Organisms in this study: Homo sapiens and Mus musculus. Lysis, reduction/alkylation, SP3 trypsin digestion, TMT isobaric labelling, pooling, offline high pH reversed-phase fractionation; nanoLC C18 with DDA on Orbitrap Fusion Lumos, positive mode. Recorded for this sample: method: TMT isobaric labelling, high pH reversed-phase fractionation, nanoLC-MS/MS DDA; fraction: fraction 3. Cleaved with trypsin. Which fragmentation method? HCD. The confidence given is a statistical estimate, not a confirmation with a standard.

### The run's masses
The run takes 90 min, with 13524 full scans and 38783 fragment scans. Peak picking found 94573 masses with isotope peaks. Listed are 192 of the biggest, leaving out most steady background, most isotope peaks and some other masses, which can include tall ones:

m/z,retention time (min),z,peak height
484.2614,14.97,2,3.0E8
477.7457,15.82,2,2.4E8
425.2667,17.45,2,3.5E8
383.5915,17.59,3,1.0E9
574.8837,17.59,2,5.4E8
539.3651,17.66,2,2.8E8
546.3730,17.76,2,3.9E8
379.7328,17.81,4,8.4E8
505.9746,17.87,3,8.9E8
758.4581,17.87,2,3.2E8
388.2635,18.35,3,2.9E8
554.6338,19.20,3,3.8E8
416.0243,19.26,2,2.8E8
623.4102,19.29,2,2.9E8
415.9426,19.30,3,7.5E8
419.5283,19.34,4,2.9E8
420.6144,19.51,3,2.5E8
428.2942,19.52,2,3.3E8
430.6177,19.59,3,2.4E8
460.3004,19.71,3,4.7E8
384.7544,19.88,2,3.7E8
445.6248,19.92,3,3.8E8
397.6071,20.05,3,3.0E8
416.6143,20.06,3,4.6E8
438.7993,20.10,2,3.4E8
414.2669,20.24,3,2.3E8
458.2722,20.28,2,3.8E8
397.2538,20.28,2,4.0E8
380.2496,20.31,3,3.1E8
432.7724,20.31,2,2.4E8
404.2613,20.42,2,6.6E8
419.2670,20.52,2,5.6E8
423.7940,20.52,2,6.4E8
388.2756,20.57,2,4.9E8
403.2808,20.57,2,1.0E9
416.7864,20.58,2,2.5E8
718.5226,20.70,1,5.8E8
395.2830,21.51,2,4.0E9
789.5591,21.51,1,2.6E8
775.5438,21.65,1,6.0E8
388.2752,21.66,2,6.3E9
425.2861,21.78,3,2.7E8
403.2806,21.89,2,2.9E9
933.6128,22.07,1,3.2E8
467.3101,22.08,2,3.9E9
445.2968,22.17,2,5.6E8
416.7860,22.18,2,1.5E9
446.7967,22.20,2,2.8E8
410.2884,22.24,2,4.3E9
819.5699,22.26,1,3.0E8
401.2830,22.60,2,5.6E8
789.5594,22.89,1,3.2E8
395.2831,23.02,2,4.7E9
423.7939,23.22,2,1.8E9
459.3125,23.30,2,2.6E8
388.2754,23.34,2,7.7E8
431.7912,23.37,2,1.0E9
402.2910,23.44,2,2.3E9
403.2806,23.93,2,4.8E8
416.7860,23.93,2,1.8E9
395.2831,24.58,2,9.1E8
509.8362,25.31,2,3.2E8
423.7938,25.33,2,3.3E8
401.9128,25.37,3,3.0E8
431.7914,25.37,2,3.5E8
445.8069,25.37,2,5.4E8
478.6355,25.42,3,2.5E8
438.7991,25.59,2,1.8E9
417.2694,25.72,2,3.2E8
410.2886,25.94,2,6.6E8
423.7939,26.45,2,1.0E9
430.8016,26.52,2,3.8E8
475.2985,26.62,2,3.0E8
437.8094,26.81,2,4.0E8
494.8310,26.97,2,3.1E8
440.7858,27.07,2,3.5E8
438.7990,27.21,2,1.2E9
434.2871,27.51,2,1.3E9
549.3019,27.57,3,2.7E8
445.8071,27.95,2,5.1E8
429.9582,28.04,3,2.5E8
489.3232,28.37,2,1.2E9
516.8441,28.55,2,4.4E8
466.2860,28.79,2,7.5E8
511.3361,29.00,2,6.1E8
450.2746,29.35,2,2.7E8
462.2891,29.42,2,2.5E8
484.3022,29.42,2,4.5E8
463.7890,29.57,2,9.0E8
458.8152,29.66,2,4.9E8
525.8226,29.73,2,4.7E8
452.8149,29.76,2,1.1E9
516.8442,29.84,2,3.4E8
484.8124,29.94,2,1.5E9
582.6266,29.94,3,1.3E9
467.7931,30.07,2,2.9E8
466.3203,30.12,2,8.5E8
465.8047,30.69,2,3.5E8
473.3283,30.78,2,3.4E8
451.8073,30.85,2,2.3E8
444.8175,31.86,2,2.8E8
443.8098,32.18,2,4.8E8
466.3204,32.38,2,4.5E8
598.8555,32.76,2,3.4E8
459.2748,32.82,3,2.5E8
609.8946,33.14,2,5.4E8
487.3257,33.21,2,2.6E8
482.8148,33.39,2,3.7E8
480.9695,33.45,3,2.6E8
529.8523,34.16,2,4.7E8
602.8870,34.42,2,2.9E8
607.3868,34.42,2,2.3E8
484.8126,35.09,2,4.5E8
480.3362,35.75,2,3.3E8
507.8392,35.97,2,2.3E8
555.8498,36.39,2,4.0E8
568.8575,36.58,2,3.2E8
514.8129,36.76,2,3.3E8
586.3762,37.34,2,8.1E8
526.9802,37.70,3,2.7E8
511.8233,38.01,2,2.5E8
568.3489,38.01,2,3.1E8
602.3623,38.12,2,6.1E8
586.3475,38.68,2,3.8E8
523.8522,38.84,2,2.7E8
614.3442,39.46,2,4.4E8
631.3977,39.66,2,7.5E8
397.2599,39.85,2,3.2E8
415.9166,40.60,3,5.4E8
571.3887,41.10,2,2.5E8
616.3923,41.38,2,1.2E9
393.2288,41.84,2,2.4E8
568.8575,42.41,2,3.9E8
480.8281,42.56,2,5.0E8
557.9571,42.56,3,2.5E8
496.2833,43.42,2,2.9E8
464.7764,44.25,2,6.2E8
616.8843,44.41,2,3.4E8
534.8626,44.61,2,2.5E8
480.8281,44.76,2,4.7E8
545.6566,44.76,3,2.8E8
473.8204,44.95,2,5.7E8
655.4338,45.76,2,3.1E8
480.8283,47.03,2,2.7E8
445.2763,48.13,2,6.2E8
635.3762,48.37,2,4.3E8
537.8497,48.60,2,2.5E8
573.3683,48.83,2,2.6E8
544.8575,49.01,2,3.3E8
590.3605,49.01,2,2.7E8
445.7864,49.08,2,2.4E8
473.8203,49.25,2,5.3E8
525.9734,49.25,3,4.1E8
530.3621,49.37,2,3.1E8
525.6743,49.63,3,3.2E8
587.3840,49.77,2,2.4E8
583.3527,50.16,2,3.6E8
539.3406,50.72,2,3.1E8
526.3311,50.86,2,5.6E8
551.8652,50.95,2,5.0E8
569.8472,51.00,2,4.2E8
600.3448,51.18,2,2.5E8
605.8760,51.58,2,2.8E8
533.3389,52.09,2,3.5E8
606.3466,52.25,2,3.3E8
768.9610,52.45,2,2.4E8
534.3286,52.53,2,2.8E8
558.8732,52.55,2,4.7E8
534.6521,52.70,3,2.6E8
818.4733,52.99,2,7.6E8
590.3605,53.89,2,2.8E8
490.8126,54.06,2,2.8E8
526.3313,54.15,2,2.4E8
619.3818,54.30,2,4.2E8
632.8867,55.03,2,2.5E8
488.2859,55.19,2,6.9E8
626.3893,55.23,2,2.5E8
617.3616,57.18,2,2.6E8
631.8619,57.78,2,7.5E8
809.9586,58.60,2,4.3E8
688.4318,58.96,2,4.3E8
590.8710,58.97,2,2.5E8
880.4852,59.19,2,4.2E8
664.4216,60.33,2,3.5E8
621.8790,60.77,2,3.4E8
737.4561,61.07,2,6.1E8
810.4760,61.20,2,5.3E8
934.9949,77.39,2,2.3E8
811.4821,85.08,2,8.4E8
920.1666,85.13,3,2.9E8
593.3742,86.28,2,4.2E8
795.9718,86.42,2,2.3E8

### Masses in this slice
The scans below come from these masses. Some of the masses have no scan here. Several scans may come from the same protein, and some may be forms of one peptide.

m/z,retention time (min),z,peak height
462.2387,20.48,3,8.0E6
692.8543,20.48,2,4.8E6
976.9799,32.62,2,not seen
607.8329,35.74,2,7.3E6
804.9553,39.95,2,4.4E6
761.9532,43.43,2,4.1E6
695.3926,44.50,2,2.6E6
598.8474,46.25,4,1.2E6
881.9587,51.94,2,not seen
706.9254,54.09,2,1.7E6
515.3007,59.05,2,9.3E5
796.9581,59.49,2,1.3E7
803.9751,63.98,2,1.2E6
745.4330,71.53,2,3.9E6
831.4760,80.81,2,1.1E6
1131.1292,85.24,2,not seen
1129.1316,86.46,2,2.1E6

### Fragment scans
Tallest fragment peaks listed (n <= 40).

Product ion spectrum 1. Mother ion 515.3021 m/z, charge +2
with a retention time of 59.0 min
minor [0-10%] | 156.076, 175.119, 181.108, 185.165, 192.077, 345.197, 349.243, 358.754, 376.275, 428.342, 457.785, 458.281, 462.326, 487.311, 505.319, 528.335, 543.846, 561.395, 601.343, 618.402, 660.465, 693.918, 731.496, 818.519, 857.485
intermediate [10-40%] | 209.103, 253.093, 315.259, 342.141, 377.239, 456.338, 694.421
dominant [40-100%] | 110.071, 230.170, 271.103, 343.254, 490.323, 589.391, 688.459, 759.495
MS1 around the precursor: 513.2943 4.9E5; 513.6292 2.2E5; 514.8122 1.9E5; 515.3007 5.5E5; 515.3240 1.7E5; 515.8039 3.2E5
Fragment matches: [(110.071, "H immonium"), (181.108, "int. AH-CO"), (209.103, "int. AH"), (230.170, "whole tag"), (253.093, "y2-H2O"), (271.103, "y2"), (342.141, "y3"), (349.243, "a1"), (377.239, "b1"), (462.326, "a2"), (490.323, "b2"), (561.395, "a3"), (589.391, "b3"), (660.465, "a4"), (688.459, "b4"), (759.495, "b5")]
Proposed sequence: (tmt)-FLVVAHD (fairly confident, 95%)

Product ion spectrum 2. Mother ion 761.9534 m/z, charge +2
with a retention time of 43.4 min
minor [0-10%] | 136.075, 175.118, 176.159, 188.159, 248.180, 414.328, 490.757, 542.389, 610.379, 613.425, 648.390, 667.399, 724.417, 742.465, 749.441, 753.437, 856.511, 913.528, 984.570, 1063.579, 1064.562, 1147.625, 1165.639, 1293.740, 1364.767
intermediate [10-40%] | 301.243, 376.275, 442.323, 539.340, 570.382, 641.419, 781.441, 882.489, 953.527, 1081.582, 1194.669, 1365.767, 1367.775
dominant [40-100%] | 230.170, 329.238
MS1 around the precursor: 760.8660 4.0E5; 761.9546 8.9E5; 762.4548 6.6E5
Fragment matches: [(136.075, "Y immonium"), (230.170, "whole tag"), (301.243, "a1"), (329.238, "b1"), (376.275, "y1"), (414.328, "a2"), (442.323, "b2"), (539.340, "y2"), (542.389, "a3"), (570.382, "b3"), (610.379, "y3"), (613.425, "a4"), (641.419, "b4"), (667.399, "y4"), (724.417, "y5"), (742.465, "b5"), (753.437, "precursor-NH3^2+"), (781.441, "y6"), (856.511, "b7"), (882.489, "y7"), (913.528, "b8"), (953.527, "y8"), (984.570, "b9"), (1063.579, "y9-H2O"), (1064.562, "y9-NH3"), (1081.582, "y9"), (1147.625, "b10"), (1194.669, "y10")]
Proposed sequence: (tmt)-VIQATGGGAYK(tmt) (confident, 99%)

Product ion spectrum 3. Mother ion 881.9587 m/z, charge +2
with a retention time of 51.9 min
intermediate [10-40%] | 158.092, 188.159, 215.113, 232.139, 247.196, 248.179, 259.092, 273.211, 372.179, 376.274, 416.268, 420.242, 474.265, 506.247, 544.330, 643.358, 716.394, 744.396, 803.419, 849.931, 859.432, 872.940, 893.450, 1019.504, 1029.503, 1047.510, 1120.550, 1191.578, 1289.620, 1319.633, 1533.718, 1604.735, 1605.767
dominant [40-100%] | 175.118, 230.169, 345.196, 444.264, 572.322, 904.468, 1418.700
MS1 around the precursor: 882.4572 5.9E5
Fragment matches: [(158.092, "y1-NH3"), (175.118, "y1"), (215.113, "y2-NH3"), (230.169, "whole tag"), (232.139, "y2"), (259.092, "int. EE"), (345.196, "b1"), (416.268, "a2"), (444.264, "b2"), (474.265, "y4"), (544.330, "a3"), (572.322, "b3"), (643.358, "b4"), (716.394, "y6"), (803.419, "y7"), (859.432, "b6"), (872.940, "precursor-H2O^2+"), (904.468, "y8"), (1019.504, "y9"), (1029.503, "b8-H2O"), (1047.510, "b8"), (1120.550, "y10"), (1191.578, "y11"), (1319.633, "y12")]
Proposed sequence: (tmt)-DVQATDTSIEELGR (confident, 99%)

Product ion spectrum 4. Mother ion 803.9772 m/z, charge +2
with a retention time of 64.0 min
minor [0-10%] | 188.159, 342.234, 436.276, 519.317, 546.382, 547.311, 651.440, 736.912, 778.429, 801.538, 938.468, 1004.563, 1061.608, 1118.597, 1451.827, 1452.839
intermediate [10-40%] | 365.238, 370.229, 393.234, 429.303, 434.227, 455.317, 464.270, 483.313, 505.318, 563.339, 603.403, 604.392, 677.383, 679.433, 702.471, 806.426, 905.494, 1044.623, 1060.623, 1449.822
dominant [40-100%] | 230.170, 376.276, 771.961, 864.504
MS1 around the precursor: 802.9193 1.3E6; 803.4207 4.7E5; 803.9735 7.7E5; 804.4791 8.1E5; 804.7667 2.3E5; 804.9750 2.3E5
Fragment matches: [(230.170, "whole tag"), (365.238, "a1"), (376.276, "y1"), (393.234, "b1"), (436.276, "a2"), (464.270, "b2"), (546.382, "y3"), (563.339, "b3"), (603.403, "y4"), (677.383, "b4"), (702.471, "y5"), (778.429, "a5"), (801.538, "y6"), (806.426, "b5"), (905.494, "b6"), (1004.563, "b7"), (1044.623, "y8"), (1118.597, "b9")]
Proposed sequence: (tmt)-YAVNEVVGGIK(tmt) (fairly confident, 90%)

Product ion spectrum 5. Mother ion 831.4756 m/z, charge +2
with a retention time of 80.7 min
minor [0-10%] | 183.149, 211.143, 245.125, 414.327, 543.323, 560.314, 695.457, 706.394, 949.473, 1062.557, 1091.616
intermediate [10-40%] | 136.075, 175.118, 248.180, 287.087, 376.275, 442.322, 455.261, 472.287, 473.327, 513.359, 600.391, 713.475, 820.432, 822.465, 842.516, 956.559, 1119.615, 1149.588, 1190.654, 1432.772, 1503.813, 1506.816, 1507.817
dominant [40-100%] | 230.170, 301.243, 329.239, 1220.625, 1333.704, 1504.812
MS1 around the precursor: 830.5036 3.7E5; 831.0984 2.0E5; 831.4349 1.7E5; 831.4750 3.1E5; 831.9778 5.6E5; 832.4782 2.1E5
Fragment matches: [(136.075, "Y immonium"), (175.118, "y1"), (183.149, "int. PL-CO"), (211.143, "int. PL"), (230.170, "whole tag"), (245.125, "y2-NH3"), (301.243, "a1"), (329.239, "b1"), (414.327, "a2"), (442.322, "b2"), (455.261, "y4-NH3"), (472.287, "y4"), (513.359, "b3"), (543.323, "y5"), (600.391, "b4"), (706.394, "y6"), (713.475, "b5"), (820.432, "y7"), (822.465, "precursor-H2O^2+"), (842.516, "b6"), (949.473, "y8"), (956.559, "b7"), (1062.557, "y9"), (1119.615, "b8"), (1149.588, "y10"), (1190.654, "b9"), (1220.625, "y11"), (1333.704, "y12")]
Proposed sequence: (tmt)-VIASLENYAPLSR (confident, 99%)

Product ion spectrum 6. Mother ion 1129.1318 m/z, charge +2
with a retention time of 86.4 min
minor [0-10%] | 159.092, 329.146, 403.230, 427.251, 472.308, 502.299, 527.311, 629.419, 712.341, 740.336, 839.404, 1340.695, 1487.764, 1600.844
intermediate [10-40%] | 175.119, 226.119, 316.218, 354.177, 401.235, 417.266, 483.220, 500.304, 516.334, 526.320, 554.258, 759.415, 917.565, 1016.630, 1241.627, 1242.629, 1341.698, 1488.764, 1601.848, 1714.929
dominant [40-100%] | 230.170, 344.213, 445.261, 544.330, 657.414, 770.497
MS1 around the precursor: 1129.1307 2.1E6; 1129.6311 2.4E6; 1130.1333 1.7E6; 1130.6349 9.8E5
Fragment matches: [(159.092, "W immonium"), (175.119, "y1"), (226.119, "int. PQ"), (230.170, "whole tag"), (316.218, "a1"), (329.146, "int. QEA"), (344.213, "b1"), (354.177, "int. PQQ"), (403.230, "y3"), (417.266, "a2"), (427.251, "b2-H2O"), (445.261, "b2"), (483.220, "int. PQQE"), (502.299, "y4"), (516.334, "a3"), (526.320, "b3-H2O"), (544.330, "b3"), (554.258, "int. PQQEA"), (629.419, "a4"), (657.414, "b4"), (740.336, "int. PQQEAW"), (759.415, "y6"), (770.497, "b5"), (917.565, "b6"), (1016.630, "b7"), (1241.627, "y10"), (1242.629, "y10 isotope"), (1340.695, "y11"), (1341.698, "y11 isotope"), (1487.764, "y12"), (1600.844, "y13")]
Proposed sequence: (tmt)-NTVILFVPQQEAWVVER (confident, 99%)

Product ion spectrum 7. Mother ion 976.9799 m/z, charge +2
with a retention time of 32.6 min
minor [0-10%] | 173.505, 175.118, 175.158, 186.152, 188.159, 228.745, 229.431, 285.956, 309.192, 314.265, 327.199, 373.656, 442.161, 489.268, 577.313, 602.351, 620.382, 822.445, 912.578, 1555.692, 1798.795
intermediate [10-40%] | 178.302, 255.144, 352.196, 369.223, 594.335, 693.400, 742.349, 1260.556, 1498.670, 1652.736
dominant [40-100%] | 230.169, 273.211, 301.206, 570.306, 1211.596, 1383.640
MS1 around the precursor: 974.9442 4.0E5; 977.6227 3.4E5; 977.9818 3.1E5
Fragment matches: [(175.118, "y1"), (230.169, "whole tag"), (255.144, "y2-NH3"), (273.211, "a1"), (301.206, "b1"), (352.196, "y3-NH3"), (369.223, "y3"), (570.306, "b4"), (577.313, "y5-NH3"), (594.335, "y5"), (693.400, "y6"), (742.349, "b6"), (822.445, "y7"), (1211.596, "y12"), (1260.556, "b12"), (1383.640, "y14"), (1498.670, "y15"), (1555.692, "y16"), (1652.736, "y17")]
Proposed sequence: (tmt)-APGN(deam)GDGGSTSEVPQPPR (confident, 99%)

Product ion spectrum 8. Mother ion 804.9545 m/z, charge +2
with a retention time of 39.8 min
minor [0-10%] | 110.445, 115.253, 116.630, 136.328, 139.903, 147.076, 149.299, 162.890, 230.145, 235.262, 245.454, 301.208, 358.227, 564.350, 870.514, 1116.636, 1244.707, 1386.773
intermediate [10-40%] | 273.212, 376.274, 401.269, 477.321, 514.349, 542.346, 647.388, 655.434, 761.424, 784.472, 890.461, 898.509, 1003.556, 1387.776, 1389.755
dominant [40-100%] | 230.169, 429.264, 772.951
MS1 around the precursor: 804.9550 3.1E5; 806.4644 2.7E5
Fragment matches: [(230.169, "whole tag"), (273.212, "a1"), (301.208, "b1"), (358.227, "b2"), (376.274, "y1"), (401.269, "a3"), (429.264, "b3"), (477.321, "y2"), (514.349, "a4"), (542.346, "b4"), (564.350, "y3"), (647.388, "y4-CH4SO"), (655.434, "b5"), (772.951, "precursor-CH4SO^2+"), (784.472, "b6"), (870.514, "a7"), (898.509, "b7"), (1003.556, "y7-CH4SO"), (1116.636, "y8-CH4SO"), (1244.707, "y10-CH4SO")]
Proposed sequence: (tmt)-AGAIIENM(ox)STK(tmt) (confident, 99%)

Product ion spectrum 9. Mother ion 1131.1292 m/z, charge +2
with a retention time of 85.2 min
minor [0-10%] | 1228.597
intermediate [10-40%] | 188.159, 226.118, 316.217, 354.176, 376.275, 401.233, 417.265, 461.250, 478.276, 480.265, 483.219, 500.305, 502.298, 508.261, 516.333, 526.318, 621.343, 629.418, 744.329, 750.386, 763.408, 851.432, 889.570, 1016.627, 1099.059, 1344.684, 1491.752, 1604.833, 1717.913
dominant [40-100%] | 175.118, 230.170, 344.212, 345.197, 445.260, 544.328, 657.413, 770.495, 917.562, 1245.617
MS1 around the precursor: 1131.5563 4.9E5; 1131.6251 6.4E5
Against scan 6, this peptide measures about 3.99 Da heavier. Recurring here: that scan's b2, b3, b4, b5, b6, b7, y1 and y4. Moved by the same mass: scan 6's y6 to 763.408, y10 to 1245.617, y11 to 1344.684, y12 to 1491.752, y13 to 1604.833.
Fragment matches: [(175.118, "y1"), (226.118, "int. PQ"), (230.170, "whole tag"), (316.217, "a1"), (344.212, "b1"), (354.176, "int. PQQ"), (417.265, "a2"), (445.260, "b2"), (483.219, "int. PQQE"), (502.298, "y4"), (516.333, "a3"), (526.318, "b3-H2O"), (544.328, "b3"), (629.418, "a4"), (657.413, "b4"), (744.329, "int. PQQEAW(kyn)"), (763.408, "y6"), (770.495, "b5"), (889.570, "a6"), (917.562, "b6"), (1016.627, "b7"), (1228.597, "y10-NH3"), (1245.617, "y10"), (1344.684, "y11"), (1491.752, "y12"), (1604.833, "y13"), (1717.913, "y14")]
Proposed sequence: (tmt)-NTVILFVPQQEAW(kyn)VVER (fairly confident, 85%) / another sequence or form (doubtful, 15%)

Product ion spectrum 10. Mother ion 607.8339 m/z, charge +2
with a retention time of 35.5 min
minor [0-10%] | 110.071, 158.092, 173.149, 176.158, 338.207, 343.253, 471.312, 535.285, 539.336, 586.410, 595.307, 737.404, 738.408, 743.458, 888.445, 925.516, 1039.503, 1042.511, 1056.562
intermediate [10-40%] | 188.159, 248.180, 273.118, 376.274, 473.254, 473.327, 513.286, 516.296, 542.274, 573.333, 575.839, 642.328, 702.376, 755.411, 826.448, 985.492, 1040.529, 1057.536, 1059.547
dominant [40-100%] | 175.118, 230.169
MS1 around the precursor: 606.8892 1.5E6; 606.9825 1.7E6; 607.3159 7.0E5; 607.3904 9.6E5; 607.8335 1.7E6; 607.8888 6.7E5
Fragment matches: [(158.092, "y1-NH3"), (175.118, "y1"), (230.169, "whole tag"), (273.118, "y2-NH3"), (513.286, "b3"), (573.333, "y5"), (642.328, "b4"), (702.376, "y6"), (737.404, "b5-H2O"), (755.411, "b5"), (826.448, "b6"), (888.445, "y8"), (925.516, "b7")]
Proposed sequence: (tmt)-PADEIAVDR (confident, 99%)

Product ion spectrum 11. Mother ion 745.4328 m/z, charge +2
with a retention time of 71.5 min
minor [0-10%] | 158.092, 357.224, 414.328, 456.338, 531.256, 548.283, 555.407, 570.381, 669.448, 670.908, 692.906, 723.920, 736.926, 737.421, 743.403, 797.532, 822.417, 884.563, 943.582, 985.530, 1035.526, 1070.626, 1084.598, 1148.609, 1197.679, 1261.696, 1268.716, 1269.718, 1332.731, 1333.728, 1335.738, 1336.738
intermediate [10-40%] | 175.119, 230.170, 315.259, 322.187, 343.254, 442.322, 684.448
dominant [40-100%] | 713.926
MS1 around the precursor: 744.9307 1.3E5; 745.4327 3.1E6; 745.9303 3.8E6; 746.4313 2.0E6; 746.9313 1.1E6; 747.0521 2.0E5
Fragment matches: [(158.092, "y1-NH3"), (175.119, "y1"), (230.170, "whole tag"), (315.259, "a1"), (322.187, "y2"), (343.254, "b1"), (456.338, "b2"), (531.256, "y4-NH3"), (548.283, "y4"), (570.381, "b3"), (669.448, "b4")]
Proposed sequence: (tmt)-LLNVTTAPEFR (confident, 99%)

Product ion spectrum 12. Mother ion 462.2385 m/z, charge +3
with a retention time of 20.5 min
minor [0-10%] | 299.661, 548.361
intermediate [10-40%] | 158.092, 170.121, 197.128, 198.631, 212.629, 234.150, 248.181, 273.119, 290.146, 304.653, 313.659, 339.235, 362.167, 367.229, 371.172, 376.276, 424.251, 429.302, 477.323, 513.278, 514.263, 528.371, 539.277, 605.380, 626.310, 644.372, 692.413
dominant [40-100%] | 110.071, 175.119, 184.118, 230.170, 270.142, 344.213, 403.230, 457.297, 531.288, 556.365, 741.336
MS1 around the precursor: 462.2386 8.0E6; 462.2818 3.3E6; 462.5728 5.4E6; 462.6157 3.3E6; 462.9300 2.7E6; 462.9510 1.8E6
Fragment matches: [(110.071, "H immonium"), (158.092, "y1-NH3"), (175.119, "y1"), (184.118, "b1^2+"), (212.629, "b2^2+"), (230.170, "whole tag"), (270.142, "b3^2+"), (273.119, "y2-NH3"), (290.146, "y2"), (304.653, "b4-H2O^2+"), (313.659, "b4^2+"), (339.235, "a1"), (362.167, "b5-H2O^2+"), (367.229, "b1"), (371.172, "b5^2+"), (403.230, "y3"), (424.251, "b2"), (513.278, "y4-H2O"), (514.263, "y4-NH3"), (531.288, "y4"), (539.277, "b3"), (626.310, "b4"), (644.372, "y5"), (741.336, "b5")]
Proposed sequence: (tmt)-HGDSDLQLDR (confident, 99%)

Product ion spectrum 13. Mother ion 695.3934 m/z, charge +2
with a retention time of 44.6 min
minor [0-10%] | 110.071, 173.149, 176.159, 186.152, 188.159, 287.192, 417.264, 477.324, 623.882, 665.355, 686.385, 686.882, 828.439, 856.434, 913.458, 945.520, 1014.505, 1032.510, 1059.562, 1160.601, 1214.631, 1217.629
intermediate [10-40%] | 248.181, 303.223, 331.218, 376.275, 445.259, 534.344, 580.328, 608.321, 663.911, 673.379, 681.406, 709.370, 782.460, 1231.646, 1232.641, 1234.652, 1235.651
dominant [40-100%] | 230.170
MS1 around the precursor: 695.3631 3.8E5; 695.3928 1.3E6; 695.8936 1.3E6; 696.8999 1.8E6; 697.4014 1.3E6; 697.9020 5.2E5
Fragment matches: [(230.170, "whole tag"), (303.223, "a1"), (331.218, "b1"), (376.275, "y1"), (417.264, "a2"), (445.259, "b2"), (477.324, "y2"), (534.344, "y3"), (580.328, "a3"), (608.321, "b3"), (681.406, "y4"), (686.385, "precursor-H2O^2+"), (686.882, "precursor-NH3^2+"), (709.370, "b4"), (782.460, "y5"), (828.439, "a5"), (856.434, "b5"), (913.458, "b6"), (945.520, "y6"), (1014.505, "b7"), (1059.562, "y7")]
Proposed sequence: (tmt)-TNYTFGTK(tmt) (confident, 99%)

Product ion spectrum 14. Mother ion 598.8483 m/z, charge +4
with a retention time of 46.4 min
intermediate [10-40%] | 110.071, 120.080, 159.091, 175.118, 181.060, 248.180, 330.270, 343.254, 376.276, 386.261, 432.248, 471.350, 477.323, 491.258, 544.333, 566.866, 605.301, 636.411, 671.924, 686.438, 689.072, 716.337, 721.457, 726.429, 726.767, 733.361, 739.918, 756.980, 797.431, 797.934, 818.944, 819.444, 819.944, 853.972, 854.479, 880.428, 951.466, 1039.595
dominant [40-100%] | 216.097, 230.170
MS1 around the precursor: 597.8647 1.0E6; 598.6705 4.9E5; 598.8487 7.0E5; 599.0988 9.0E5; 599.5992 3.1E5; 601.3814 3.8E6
Fragment matches: [(120.080, "F immonium"), (175.118, "y1"), (216.097, "b2"), (230.170, "whole tag"), (471.350, "int. LK(tmt)"), (491.258, "y4"), (544.333, "int. DK(tmt)A"), (605.301, "y5"), (636.411, "b7^2+"), (671.924, "b8^2+"), (686.438, "b4"), (716.337, "y6-NH3"), (721.457, "b9^2+"), (726.429, "y15^3+"), (726.767, "y15^3+ isotope"), (733.361, "y6"), (739.918, "y11^2+"), (756.980, "b10^2+"), (797.431, "y12^2+"), (797.934, "y12^2+ isotope"), (853.972, "y13^2+"), (854.479, "y13^2+ isotope"), (880.428, "y7"), (951.466, "y8")]
Proposed sequence: SQLK(tmt)IDK(tmt)AVAFQNSQTR (confident, 99%)

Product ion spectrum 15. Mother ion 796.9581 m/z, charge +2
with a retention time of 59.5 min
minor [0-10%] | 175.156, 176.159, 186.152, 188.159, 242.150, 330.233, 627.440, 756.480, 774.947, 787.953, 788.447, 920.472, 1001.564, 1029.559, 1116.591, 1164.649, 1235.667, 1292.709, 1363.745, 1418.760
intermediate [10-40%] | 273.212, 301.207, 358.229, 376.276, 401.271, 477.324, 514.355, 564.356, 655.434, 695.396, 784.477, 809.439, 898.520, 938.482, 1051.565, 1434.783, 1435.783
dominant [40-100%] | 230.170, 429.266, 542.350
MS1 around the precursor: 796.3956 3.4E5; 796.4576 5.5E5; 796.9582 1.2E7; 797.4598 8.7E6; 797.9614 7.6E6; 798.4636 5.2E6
Against scan 8, this peptide measures about 15.99 Da lighter. Recurring here: that scan's b3, b4, b5, b6, b7, y1, y2 and y3.
Fragment matches: [(230.170, "whole tag"), (242.150, "int. GAI"), (273.212, "a1"), (301.207, "b1"), (330.233, "a2"), (358.229, "b2"), (376.276, "y1"), (401.271, "a3"), (429.266, "b3"), (477.324, "y2"), (514.355, "a4"), (542.350, "b4"), (564.356, "y3"), (627.440, "a5"), (655.434, "b5"), (695.396, "y4"), (756.480, "a6"), (784.477, "b6"), (787.953, "precursor-H2O^2+"), (788.447, "precursor-NH3^2+"), (809.439, "y5"), (898.520, "b7"), (920.472, "y6-H2O"), (938.482, "y6"), (1001.564, "a8"), (1029.559, "b8"), (1051.565, "y7"), (1116.591, "b9"), (1164.649, "y8"), (1292.709, "y10")]
Proposed sequence: (tmt)-AGAIIENMSTK(tmt) (confident, 99%)

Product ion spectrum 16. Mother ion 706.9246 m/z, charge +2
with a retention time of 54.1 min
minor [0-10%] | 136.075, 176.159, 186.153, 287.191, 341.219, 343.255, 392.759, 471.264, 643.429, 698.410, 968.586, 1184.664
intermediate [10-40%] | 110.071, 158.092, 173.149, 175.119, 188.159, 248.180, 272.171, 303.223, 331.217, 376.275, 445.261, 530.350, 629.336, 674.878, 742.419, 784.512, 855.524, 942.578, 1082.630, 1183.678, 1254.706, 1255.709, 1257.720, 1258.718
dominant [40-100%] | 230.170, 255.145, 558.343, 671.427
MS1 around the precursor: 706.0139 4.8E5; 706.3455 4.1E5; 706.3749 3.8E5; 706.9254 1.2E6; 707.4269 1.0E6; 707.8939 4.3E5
Fragment matches: [(158.092, "y1-NH3"), (175.119, "y1"), (230.170, "whole tag"), (255.145, "y2-NH3"), (272.171, "y2"), (303.223, "a1"), (331.217, "b1"), (341.219, "int. NLL"), (445.261, "b2"), (471.264, "y4"), (530.350, "a3"), (558.343, "b3"), (629.336, "y6"), (643.429, "a4"), (671.427, "b4"), (698.410, "precursor-NH3^2+"), (742.419, "y7"), (784.512, "b5"), (942.578, "b7"), (968.586, "y9"), (1082.630, "y10")]
Proposed sequence: (tmt)-TNLLIASAQPR (confident, 99%)

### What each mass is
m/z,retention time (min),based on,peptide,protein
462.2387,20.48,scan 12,(tmt)-HGDSDLQLDR,Tubb5
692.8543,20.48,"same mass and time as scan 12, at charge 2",(tmt)-HGDSDLQLDR,Tubb5
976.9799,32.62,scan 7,(tmt)-APGN(deam)GDGGSTSEVPQPPR,Morf4l2
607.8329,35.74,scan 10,(tmt)-PADEIAVDR,Fscn1
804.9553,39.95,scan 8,(tmt)-AGAIIENM(ox)STK(tmt),Wls
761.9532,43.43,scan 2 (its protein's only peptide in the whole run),(tmt)-VIQATGGGAYK(tmt),Pank4 (rests on one peptide)
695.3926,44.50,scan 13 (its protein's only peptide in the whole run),(tmt)-TNYTFGTK(tmt),Nudt21 (rests on one peptide)
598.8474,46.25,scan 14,SQLK(tmt)IDK(tmt)AVAFQNSQTR,Uqcrc2
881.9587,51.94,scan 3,(tmt)-DVQATDTSIEELGR,Stoml2
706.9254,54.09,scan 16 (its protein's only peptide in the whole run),(tmt)-TNLLIASAQPR,Igdcc4 (rests on one peptide)
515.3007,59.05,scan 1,(tmt)-FLVVAHD,Fscn1
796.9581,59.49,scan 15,(tmt)-AGAIIENMSTK(tmt),Wls
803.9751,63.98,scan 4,(tmt)-YAVNEVVGGIK(tmt),Morf4l2
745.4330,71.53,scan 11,(tmt)-LLNVTTAPEFR,Uqcrc2
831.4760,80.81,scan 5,(tmt)-VIASLENYAPLSR,Uqcrc2
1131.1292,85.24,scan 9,(tmt)-NTVILFVPQQEAW(kyn)VVER,Stoml2
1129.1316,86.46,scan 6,(tmt)-NTVILFVPQQEAWVVER,Stoml2

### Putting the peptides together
- Scans 1 and 10: 2 peptides of Fascin (Fscn1, Q61553). These scans cover residues 91-97 and 159-167 of its 493 residues.
- Scans 3, 6 and 9: 2 peptides of Stomatin-like protein 2, mitochondrial (Stoml2, Q99JB2). These scans cover residues 35-51 and 336-349 of its 353 residues.
- Scans 4 and 7: 2 peptides of Mortality factor 4-like protein 2 (Morf4l2, Q9R0Q4). These scans cover residues 82-99 and 177-187 of its 288 residues.
- Scans 5, 11 and 14: 3 peptides of Cytochrome b-c1 complex subunit 2, mitochondrial (Uqcrc2, Q9DB77). These scans cover residues 48-60, 137-147 and 156-172 of its 453 residues.